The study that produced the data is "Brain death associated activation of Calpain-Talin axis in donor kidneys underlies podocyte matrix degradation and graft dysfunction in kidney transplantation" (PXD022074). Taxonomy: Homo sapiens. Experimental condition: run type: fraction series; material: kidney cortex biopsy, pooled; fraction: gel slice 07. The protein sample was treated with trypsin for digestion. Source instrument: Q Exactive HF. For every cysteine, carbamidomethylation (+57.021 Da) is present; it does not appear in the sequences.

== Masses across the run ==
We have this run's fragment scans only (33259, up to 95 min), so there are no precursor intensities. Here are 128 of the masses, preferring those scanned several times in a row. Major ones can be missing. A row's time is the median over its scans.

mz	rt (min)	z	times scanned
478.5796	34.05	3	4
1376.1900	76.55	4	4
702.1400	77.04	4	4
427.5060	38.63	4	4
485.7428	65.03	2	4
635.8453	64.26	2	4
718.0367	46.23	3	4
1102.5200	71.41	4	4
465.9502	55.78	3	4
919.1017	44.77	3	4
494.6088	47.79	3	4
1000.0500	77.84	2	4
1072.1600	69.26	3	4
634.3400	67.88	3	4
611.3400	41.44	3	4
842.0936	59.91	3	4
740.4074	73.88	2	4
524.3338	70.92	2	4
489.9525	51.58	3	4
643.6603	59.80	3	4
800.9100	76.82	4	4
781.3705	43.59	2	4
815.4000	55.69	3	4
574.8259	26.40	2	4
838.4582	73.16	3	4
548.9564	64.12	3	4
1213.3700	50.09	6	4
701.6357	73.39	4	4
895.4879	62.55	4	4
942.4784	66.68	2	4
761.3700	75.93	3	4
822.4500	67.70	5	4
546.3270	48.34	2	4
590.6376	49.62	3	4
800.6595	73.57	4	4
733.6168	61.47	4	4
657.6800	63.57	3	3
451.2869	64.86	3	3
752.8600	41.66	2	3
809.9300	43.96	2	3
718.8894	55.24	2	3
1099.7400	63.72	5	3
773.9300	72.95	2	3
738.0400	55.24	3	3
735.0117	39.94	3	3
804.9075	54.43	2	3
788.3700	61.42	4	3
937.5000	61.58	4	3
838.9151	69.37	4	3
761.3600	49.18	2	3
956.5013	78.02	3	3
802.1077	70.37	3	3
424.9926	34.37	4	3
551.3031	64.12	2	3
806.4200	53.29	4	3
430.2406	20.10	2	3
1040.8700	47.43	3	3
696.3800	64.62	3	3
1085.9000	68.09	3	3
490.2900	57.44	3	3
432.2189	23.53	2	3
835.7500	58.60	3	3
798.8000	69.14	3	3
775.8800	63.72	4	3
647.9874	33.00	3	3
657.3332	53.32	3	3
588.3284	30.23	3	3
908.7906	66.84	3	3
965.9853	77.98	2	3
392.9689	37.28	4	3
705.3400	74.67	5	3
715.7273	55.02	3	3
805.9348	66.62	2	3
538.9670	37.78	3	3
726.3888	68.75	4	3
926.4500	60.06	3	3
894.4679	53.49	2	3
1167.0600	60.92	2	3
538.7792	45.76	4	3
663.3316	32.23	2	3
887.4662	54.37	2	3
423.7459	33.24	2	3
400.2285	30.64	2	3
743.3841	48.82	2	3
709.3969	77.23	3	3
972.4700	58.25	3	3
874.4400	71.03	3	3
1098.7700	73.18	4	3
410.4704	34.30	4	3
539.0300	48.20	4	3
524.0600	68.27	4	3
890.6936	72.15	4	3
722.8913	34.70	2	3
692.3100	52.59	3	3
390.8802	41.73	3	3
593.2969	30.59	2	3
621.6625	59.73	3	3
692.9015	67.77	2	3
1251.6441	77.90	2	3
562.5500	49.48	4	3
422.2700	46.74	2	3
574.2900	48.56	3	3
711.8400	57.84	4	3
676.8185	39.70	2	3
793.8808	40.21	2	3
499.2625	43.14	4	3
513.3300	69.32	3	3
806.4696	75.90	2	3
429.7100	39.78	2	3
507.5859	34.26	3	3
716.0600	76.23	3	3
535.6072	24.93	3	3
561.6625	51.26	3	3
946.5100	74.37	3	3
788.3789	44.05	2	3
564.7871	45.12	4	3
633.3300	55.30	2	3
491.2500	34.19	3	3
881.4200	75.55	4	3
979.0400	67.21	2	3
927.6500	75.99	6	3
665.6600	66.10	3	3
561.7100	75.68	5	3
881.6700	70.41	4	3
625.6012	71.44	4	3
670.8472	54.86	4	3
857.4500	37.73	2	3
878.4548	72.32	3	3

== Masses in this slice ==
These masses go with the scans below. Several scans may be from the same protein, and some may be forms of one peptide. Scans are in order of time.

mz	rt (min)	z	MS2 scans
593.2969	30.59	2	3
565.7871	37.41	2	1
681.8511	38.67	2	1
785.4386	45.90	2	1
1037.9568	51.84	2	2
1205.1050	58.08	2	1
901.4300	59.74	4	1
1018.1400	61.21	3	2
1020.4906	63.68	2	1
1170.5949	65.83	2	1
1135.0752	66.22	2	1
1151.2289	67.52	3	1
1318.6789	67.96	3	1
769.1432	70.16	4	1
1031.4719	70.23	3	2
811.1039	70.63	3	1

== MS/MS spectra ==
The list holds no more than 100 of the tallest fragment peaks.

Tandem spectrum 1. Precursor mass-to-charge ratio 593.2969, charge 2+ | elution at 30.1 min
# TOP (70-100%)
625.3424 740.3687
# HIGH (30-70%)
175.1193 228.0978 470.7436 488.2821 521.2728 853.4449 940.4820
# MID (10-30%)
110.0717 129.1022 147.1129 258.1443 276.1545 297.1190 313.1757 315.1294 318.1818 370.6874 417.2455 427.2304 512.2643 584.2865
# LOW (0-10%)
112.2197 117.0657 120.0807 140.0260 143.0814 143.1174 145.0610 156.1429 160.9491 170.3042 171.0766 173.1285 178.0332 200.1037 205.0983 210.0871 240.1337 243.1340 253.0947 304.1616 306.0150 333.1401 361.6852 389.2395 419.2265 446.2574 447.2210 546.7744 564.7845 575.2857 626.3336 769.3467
Possible identities:
- GSTSLDHALER - firm
Peak identities: 110.0717 is immonium H, 117.0657 is a2+, 145.0610 is b2+, 175.1193 is y1+, 228.0978 is b3-H2O+, 243.1340 is int. LE, 253.0947 is int. DH, 304.1616 is y2+, 313.1757 is y5++, 315.1294 is b4-H2O+, 333.1401 is b4+, 361.6852 is y6-H2O++, 370.6874 is y6++, 417.2455 is y3+, 427.2304 is y7++, 470.7436 is y8++, 488.2821 is y4+, 512.2643 is y9-H2O++, 521.2728 is y9++, 564.7845 is y10++, 584.2865 is p-H2O++, 625.3424 is y5+, 740.3687 is y6+, 769.3467 is b8+, 853.4449 is y7+, 940.4820 is y8+

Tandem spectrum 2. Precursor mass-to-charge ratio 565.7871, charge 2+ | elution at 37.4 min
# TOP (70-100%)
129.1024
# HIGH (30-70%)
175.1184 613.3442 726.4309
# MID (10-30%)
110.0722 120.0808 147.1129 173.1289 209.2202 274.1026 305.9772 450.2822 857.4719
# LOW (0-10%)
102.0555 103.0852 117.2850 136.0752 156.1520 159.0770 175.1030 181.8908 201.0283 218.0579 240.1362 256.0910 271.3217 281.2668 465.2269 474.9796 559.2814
Possible identities:
- ASDMLYFKR - firm
Peak identities: 120.0808 is immonium F, 136.0752 is immonium Y, 159.0770 is b2+, 175.1184 is y1+, 256.0910 is b3-H2O+, 274.1026 is b3+, 450.2822 is y3+, 613.3442 is y4+, 726.4309 is y5+, 857.4719 is y6+

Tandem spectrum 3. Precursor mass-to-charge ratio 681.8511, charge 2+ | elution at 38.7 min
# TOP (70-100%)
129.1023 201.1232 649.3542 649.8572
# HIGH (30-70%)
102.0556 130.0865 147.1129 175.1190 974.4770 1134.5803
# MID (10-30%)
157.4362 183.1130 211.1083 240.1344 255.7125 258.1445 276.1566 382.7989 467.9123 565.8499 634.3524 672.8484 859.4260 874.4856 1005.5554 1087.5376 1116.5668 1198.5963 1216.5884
Possible identities:
- EVEMLRSELEK - firm
Peak identities: 102.0556 is a1+, 129.1023 is y1-H2O+, 130.0865 is y1-NH3+, 147.1129 is y1+, 201.1232 is a2+, 211.1083 is b2-H2O+, 258.1445 is y2-H2O+, 276.1566 is y2+, 672.8484 is p-H2O++, 874.4856 is y7+, 974.4770 is b8+, 1005.5554 is y8+, 1087.5376 is b9+, 1116.5668 is y9-H2O+, 1134.5803 is y9+, 1198.5963 is b10-H2O+, 1216.5884 is b10+

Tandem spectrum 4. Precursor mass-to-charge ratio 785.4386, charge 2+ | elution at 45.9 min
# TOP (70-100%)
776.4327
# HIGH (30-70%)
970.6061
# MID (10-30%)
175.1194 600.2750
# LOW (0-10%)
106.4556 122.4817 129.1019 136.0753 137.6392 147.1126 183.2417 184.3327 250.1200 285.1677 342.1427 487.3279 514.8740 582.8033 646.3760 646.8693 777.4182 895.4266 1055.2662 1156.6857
Possible identities:
- QREADLLAAQSLVR - good
Peak identities: 175.1194 is y1+, 285.1677 is b2+, 600.2750 is b5+, 776.4327 is p-H2O++, 970.6061 is y9+

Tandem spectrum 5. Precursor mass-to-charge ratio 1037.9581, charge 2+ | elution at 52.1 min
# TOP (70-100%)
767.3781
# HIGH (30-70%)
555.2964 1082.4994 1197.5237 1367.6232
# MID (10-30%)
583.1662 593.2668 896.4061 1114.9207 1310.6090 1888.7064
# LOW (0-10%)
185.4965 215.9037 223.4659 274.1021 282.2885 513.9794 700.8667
Possible identities:
- GDTEGTFGLDWEPDSGHVR - good
Peak identities: 274.1021 is b3+, 555.2964 is y5+, 593.2668 is int. PDSGHV, 767.3781 is y7+, 896.4061 is y8+, 1082.4994 is y9+, 1197.5237 is y10+, 1310.6090 is y11+, 1367.6232 is y12+

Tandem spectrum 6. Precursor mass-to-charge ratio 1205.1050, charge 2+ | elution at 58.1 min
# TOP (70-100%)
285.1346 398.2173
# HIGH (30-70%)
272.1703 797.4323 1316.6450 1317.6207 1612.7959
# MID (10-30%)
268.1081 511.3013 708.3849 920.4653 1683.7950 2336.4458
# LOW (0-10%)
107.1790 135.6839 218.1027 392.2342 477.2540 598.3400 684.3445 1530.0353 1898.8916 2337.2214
Possible identities:
- FHILSQAPAQPSPDMFQLEPR - good
Peak identities: 272.1703 is y2+, 285.1346 is b2+, 398.2173 is b3+, 511.3013 is b4+, 598.3400 is b5+, 708.3849 is b6-H2O+, 797.4323 is b7+, 920.4653 is y7+, 1316.6450 is y11+, 1612.7959 is y14+, 1683.7950 is y15+, 1898.8916 is y17+

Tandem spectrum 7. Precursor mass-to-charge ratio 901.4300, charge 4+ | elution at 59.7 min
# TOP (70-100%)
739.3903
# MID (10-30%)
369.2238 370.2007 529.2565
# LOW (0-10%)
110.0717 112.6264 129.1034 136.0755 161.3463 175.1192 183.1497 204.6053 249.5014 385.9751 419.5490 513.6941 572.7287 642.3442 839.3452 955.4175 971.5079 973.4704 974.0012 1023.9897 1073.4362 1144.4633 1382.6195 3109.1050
Possible identities:
- AQNSHGEDYAAPLELHVLVMDENDNVPICPPR as its M+2 isotope - fair
- AQNSHGEDYAAPLELHVLVMDEN[Deamidated]DNVPICPPR as its M+1 isotope - speculative
- AQNSHGEDYAAPLELHVLVMDENDN[Deamidated]VPICPPR as its M+1 isotope - speculative
The 1 Da shift has two readings: isotope or deamidation.
Peak identities for the leading candidate: 110.0717 is immonium H, 136.0755 is immonium Y, 175.1192 is y1+, 369.2238 is y3+, 370.2007 is y6++, 529.2565 is y4+, 572.7287 is b11++, 642.3442 is y5+, 739.3903 is y6+, 973.4704 is b18++, 1073.4362 is b10+, 1144.4633 is b11+

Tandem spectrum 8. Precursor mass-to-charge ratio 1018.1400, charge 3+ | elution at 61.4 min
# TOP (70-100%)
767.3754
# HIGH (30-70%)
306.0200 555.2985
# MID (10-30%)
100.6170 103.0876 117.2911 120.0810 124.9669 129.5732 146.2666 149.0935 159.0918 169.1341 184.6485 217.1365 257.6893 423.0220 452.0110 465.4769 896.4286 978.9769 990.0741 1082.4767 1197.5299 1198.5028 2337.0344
Possible identities:
- LMDFAIERGDTEGTFGLDWEPDSGHVR as its M+2 isotope - tentative
Peak identities: 120.0810 is immonium F, 159.0918 is immonium W, 217.1365 is a2+, 555.2985 is y5+, 767.3754 is y7+, 896.4286 is y8+, 1197.5299 is y10+

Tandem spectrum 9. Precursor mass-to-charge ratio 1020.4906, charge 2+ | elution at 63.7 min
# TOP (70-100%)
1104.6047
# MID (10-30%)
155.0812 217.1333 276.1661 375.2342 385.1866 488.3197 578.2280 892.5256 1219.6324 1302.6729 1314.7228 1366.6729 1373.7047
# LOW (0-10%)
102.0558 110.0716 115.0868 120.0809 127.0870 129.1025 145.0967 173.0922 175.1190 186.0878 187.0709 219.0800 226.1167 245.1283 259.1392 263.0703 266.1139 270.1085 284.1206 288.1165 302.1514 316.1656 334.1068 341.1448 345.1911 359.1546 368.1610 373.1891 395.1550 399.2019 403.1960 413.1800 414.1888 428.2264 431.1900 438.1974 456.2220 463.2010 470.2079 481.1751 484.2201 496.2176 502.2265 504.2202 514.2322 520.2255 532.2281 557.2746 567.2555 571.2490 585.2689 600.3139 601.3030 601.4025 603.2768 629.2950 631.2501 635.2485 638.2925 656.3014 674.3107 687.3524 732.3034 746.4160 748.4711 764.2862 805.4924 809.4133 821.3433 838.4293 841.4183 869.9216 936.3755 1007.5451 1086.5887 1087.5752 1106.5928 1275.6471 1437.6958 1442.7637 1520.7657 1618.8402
Possible identities:
- ATEGPFAM[Oxidation]DPDSGFLLVTR - firm
Peak identities: 102.0558 is immonium E, 120.0809 is immonium F, 145.0967 is a2+, 155.0812 is b2-H2O+, 173.0922 is b2+, 175.1190 is y1+, 187.0709 is int. EG, 217.1333 is int. PF-CO, 219.0800 is int. AM[Oxidation], 245.1283 is int. PF, 259.1392 is y2-NH3+, 263.0703 is int. M[Oxidation]D, 270.1085 is int. TEG-H2O, 276.1661 is y2+, 284.1206 is b3-H2O+, 288.1165 is int. TEG, 302.1514 is int. GPF, 316.1656 is int. PFA, 334.1068 is int. AM[Oxidation]D, 341.1448 is b4-H2O+, 359.1546 is b4+, 373.1891 is int. GPFA, 375.2342 is y3+, 431.1900 is int. EGPF, 438.1974 is b5-H2O+, 463.2010 is int. PFAM[Oxidation], 481.1751 is int. FAM[Oxidation]D, 488.3197 is y4+, 578.2280 is int. PFAM[Oxidation]D, 585.2689 is b6-H2O+, 601.4025 is y5+, 603.2768 is b6+, 656.3014 is b7-H2O+, 674.3107 is b7+, 748.4711 is y6+, 805.4924 is y7+, 809.4133 is y15-CH4SO++, 821.3433 is b8+, 841.4183 is y15++, 869.9216 is y16++, 892.5256 is y8+, 936.3755 is b9+, 1007.5451 is y9+, 1086.5887 is y10-H2O+, 1087.5752 is y10-NH3+, 1104.6047 is y10+, 1219.6324 is y11+, 1302.6729 is y12-CH4SO+, 1366.6729 is y12+, 1373.7047 is y13-CH4SO+, 1437.6958 is y13+, 1520.7657 is y14-CH4SO+

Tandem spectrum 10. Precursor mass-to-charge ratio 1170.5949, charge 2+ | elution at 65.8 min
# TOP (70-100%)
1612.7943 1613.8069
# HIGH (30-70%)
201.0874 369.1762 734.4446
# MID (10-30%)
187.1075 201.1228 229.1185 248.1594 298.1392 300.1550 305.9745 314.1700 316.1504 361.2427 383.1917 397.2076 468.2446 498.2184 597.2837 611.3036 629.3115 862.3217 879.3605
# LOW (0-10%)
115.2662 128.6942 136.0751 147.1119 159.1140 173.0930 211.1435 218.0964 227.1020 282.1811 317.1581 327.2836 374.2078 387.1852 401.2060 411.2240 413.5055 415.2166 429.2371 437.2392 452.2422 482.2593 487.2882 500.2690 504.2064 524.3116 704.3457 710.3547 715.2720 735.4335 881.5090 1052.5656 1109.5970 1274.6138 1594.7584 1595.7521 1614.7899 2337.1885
Possible identities:
- AELSVEVPENYGGNFPLYLTK - firm
Peak identities: 136.0751 is immonium Y, 147.1119 is y1+, 159.1140 is int. SV-CO, 173.0930 is a2+, 187.1075 is int. SV, 201.0874 is b2+, 201.1228 is int. LS, 211.1435 is int. PL, 227.1020 is int. PE, 229.1185 is int. VE, 248.1594 is y2+, 298.1392 is int. SVE-H2O, 314.1700 is b3+, 316.1504 is int. SVE, 361.2427 is y3+, 374.2078 is int. PLY, 383.1917 is b4-H2O+, 401.2060 is b4+, 415.2166 is int. SVEV, 482.2593 is b5-H2O+, 487.2882 is int. PLYL, 500.2690 is b5+, 504.2064 is int. PENY, 524.3116 is y4+, 611.3036 is b6-H2O+, 629.3115 is b6+, 734.4446 is y6+, 881.5090 is y7+, 1052.5656 is y9+, 1109.5970 is y10+, 1595.7521 is y14-NH3+, 1612.7943 is y14+, 1613.8069 is y14+ M+1

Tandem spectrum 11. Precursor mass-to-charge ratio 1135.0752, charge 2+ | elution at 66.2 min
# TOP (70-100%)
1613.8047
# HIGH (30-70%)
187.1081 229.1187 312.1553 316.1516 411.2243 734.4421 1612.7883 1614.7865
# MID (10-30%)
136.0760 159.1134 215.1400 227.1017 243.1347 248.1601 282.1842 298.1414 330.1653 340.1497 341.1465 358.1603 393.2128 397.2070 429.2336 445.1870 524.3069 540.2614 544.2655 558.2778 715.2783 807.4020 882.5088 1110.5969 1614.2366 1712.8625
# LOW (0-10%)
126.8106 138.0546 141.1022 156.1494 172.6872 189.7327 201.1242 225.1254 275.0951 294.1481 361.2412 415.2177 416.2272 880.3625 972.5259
Relative to scan 10, this peptide measures about 71.04 Da lighter. Recurring here: that scan's y2+, y3+, y4+, y6+ and y14+. Shifted by that mass: scan 10's b3+ to 243.1347 (b2+ here), b4+ to 330.1653 (b3+ here), b5+ to 429.2336 (b4+ here), b6+ to 558.2778 (b5+ here).
Possible identities:
- ELSVEVPENYGGNFPLYLTK - good
Peak identities: 136.0760 is immonium Y, 215.1400 is a2+, 225.1254 is b2-H2O+, 243.1347 is b2+, 248.1601 is y2+, 298.1414 is int. SVE-H2O, 312.1553 is b3-H2O+, 316.1516 is int. SVE, 330.1653 is b3+, 341.1465 is int. PEN, 361.2412 is y3+, 411.2243 is b4-H2O+, 415.2177 is int. SVEV, 429.2336 is b4+, 524.3069 is y4+, 540.2614 is b5-H2O+, 558.2778 is b5+, 734.4421 is y6+, 1612.7883 is y14+

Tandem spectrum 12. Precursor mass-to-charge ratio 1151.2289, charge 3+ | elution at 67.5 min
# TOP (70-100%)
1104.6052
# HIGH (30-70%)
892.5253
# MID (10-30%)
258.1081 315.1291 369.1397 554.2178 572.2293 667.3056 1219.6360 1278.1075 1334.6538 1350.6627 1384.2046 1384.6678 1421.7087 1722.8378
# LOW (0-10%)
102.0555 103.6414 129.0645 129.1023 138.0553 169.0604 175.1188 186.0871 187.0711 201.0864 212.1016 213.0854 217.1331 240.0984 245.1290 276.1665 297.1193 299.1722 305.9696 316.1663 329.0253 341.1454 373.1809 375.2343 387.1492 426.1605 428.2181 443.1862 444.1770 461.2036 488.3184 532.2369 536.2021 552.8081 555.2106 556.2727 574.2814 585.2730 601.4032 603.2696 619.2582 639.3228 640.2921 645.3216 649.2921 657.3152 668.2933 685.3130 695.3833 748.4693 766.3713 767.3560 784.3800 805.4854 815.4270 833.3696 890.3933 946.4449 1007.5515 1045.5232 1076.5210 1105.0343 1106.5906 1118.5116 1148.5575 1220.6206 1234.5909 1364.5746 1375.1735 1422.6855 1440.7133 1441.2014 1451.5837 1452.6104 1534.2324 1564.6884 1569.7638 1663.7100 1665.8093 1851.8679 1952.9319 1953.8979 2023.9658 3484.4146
Relative to scan 9, the neutral mass is about 1411.70 Da heavier. Recurring here: that scan's y4+, y5+, y6+, y7+, y8+, y9+, y10+ and y11+.
Possible identities:
- EGAEGQIVLSGDSGKATEGPFAMDPDSGFLLVTR - firm
Peak identities: 102.0555 is a1+, 129.0645 is int. GA, 169.0604 is b2-H2O+, 175.1188 is y1+, 186.0871 is int. GQ, 187.0711 is b2+, 201.0864 is int. AE, 213.0854 is int. DP, 217.1331 is int. PF-CO, 240.0984 is b3-H2O+, 245.1290 is int. PF, 258.1081 is b3+, 276.1665 is y2+, 297.1193 is int. EGQ-H2O, 299.1722 is int. GQI, 315.1291 is int. EGQ, 316.1663 is int. PFA, 369.1397 is b4-H2O+, 375.2343 is y3+, 387.1492 is b4+, 426.1605 is b5-H2O+, 444.1770 is b5+, 488.3184 is y4+, 552.8081 is y10++, 554.2178 is b6-H2O+, 555.2106 is b6-NH3+, 572.2293 is b6+, 601.4032 is y5+, 657.3152 is a7+, 667.3056 is b7-H2O+, 668.2933 is b7-NH3+, 685.3130 is b7+, 748.4693 is y6+, 766.3713 is b8-H2O+, 767.3560 is b8-NH3+, 784.3800 is b8+, 805.4854 is y7+, 892.5253 is y8+, 1007.5515 is y9+, 1076.5210 is y20++, 1104.6052 is y10+, 1105.0343 is y21++, 1148.5575 is y22++, 1219.6360 is y11+, 1234.5909 is y24++, 1278.1075 is y25++, 1334.6538 is y26++, 1350.6627 is y12+, 1375.1735 is y27-H2O++, 1384.2046 is y27++, 1421.7087 is y13+, 1440.7133 is y28++, 1665.8093 is y15+, 1722.8378 is y16+, 1851.8679 is y17+, 1952.9319 is y18+, 2023.9658 is y19+

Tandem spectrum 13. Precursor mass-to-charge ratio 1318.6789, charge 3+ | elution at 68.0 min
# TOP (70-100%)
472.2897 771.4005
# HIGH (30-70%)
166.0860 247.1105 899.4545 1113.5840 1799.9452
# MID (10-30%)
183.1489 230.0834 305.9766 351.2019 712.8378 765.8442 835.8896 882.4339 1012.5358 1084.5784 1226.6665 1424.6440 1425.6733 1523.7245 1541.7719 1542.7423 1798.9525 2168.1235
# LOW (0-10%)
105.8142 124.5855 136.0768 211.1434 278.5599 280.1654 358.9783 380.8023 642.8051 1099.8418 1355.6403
Possible identities:
- VM[Oxidation]PPPKLDQESYEASVPISAPAGSFLLTIQPSDPISR - tentative
Peak identities: 136.0768 is immonium Y, 183.1489 is int. PI-CO, 211.1434 is int. PI, 247.1105 is b2+, 280.1654 is b3-CH4SO+, 472.2897 is y4+, 771.4005 is y7+, 835.8896 is b15-H2O++, 882.4339 is y8-NH3+, 899.4545 is y8+, 1012.5358 is y9+, 1113.5840 is y10+, 1226.6665 is y11+, 1798.9525 is y17+, 1799.9452 is y17+ M+1

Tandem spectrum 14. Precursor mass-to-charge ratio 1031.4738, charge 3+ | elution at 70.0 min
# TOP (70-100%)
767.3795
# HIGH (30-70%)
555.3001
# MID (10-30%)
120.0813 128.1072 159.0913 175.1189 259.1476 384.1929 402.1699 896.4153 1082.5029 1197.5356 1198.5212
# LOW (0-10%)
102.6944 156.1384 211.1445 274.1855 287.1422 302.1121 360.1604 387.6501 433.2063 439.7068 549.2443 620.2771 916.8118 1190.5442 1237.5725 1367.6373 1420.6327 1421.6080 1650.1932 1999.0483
Against scan 5, the neutral mass is about 1017.50 Da heavier. The peaks in common include scan 5's y5+, y7+, y8+, y9+, y10+ and y12+.
Possible identities:
- [Acetyl]-LMDFAIERGDTEGTFGLDWEPDSGHVR - good
Peak identities: 120.0813 is immonium F, 128.1072 is a1+, 159.0913 is immonium W, 175.1189 is y1+, 259.1476 is a2+, 274.1855 is y2+, 287.1422 is b2+, 302.1121 is int. DW, 384.1929 is y7++, 402.1699 is b3+, 433.2063 is int. FGLD, 439.7068 is y8-H2O++, 549.2443 is b4+, 555.3001 is y5+, 620.2771 is b5+, 767.3795 is y7+, 896.4153 is y8+, 1082.5029 is y9+, 1190.5442 is b10+, 1197.5356 is y10+, 1367.6373 is y12+, 1420.6327 is b12+

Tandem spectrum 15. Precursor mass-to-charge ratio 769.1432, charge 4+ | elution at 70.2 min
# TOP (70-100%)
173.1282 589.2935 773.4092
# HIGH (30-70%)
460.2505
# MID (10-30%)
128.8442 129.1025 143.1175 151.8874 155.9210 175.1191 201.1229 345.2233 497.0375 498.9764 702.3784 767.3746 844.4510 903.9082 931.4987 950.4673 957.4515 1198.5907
Possible identities:
- SLDVRQEELGAVVDKEMAATSAAIEDAVR - good
Peak identities: 173.1282 is a2+, 175.1191 is y1+, 201.1229 is b2+, 345.2233 is y3+, 460.2505 is y4+, 589.2935 is y5+, 702.3784 is y6+, 773.4092 is y7+, 844.4510 is y8+, 950.4673 is b17++, 957.4515 is b8+, 1198.5907 is b11+

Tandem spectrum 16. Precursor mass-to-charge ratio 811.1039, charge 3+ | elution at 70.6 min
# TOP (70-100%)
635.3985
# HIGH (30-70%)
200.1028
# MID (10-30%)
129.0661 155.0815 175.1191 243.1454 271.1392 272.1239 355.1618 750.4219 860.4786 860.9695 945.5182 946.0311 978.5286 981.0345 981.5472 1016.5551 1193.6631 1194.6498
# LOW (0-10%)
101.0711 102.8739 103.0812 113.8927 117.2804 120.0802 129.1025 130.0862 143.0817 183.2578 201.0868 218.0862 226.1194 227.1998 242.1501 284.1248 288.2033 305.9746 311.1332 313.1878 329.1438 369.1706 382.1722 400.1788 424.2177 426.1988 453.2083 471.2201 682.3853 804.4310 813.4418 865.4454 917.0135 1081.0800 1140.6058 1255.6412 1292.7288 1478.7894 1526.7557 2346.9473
Possible identities:
- GAAAEAAGILQDAVSKLDDPLHLR - firm
Peak identities: 101.0711 is a2+, 129.0661 is b2+, 143.0817 is int. AA, 175.1191 is y1+, 200.1028 is b3+, 201.0868 is int. AE, 242.1501 is int. LQ, 243.1454 is a4+, 271.1392 is b4+, 272.1239 is int. AAE, 288.2033 is y2+, 313.1878 is int. AAGI, 329.1438 is int. EAAG, 382.1722 is b5-H2O+, 400.1788 is b5+, 424.2177 is y7-H2O++, 453.2083 is b6-H2O+, 471.2201 is b6+, 635.3985 is y5+, 682.3853 is y12++, 750.4219 is y6+, 860.4786 is y15++, 865.4454 is y7+, 917.0135 is y16++, 945.5182 is y17++, 978.5286 is y8+, 981.0345 is y18++, 1016.5551 is y19++, 1081.0800 is y20++, 1193.6631 is y10+, 1292.7288 is y11+, 1478.7894 is y13+

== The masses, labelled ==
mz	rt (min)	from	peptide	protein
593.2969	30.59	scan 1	GSTSLDHALER	CDH16
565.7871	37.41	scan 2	ASDMLYFKR	HIP1R
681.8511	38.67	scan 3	EVEMLRSELEK	HIP1R
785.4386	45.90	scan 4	QREADLLAAQSLVR	HIP1R
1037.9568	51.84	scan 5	GDTEGTFGLDWEPDSGHVR	CDH16
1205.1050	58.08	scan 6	FHILSQAPAQPSPDMFQLEPR	CDH16
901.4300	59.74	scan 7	AQNSHGEDYAAPLELHVLVMDENDNVPICPPR as its M+2 isotope (uncertain)	CDH16
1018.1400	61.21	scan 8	LMDFAIERGDTEGTFGLDWEPDSGHVR as its M+2 isotope (uncertain)	CDH16, if the peptide is right
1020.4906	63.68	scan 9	ATEGPFAM[Oxidation]DPDSGFLLVTR	CDH16
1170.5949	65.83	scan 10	AELSVEVPENYGGNFPLYLTK	CDH16
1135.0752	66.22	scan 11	ELSVEVPENYGGNFPLYLTK	CDH16
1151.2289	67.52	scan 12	EGAEGQIVLSGDSGKATEGPFAMDPDSGFLLVTR	CDH16
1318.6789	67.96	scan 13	VM[Oxidation]PPPKLDQESYEASVPISAPAGSFLLTIQPSDPISR (uncertain)	CDH16, if the peptide is right
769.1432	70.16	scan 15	SLDVRQEELGAVVDKEMAATSAAIEDAVR	HIP1R
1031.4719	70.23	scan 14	[Acetyl]-LMDFAIERGDTEGTFGLDWEPDSGHVR	CDH16
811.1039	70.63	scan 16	GAAAEAAGILQDAVSKLDDPLHLR	HIP1R

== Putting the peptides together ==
- Scans 1, 5, 6, 7, 9, 10, 11, 12 and 14: 9 peptides of Cadherin-16 (CDH16, O75309). These scans cover residues 23-43, 49-82, 165-185, 195-205, 308-339 and 485-511 of its 829 residues. Scans 8 and 13 may belong here too.
- Scans 2, 3, 4, 15 and 16: 5 peptides of Huntingtin-interacting protein 1-related protein (HIP1R, O75146). These scans cover residues 267-275, 362-372, 565-578, 626-649 and 771-799 of its 1068 residues.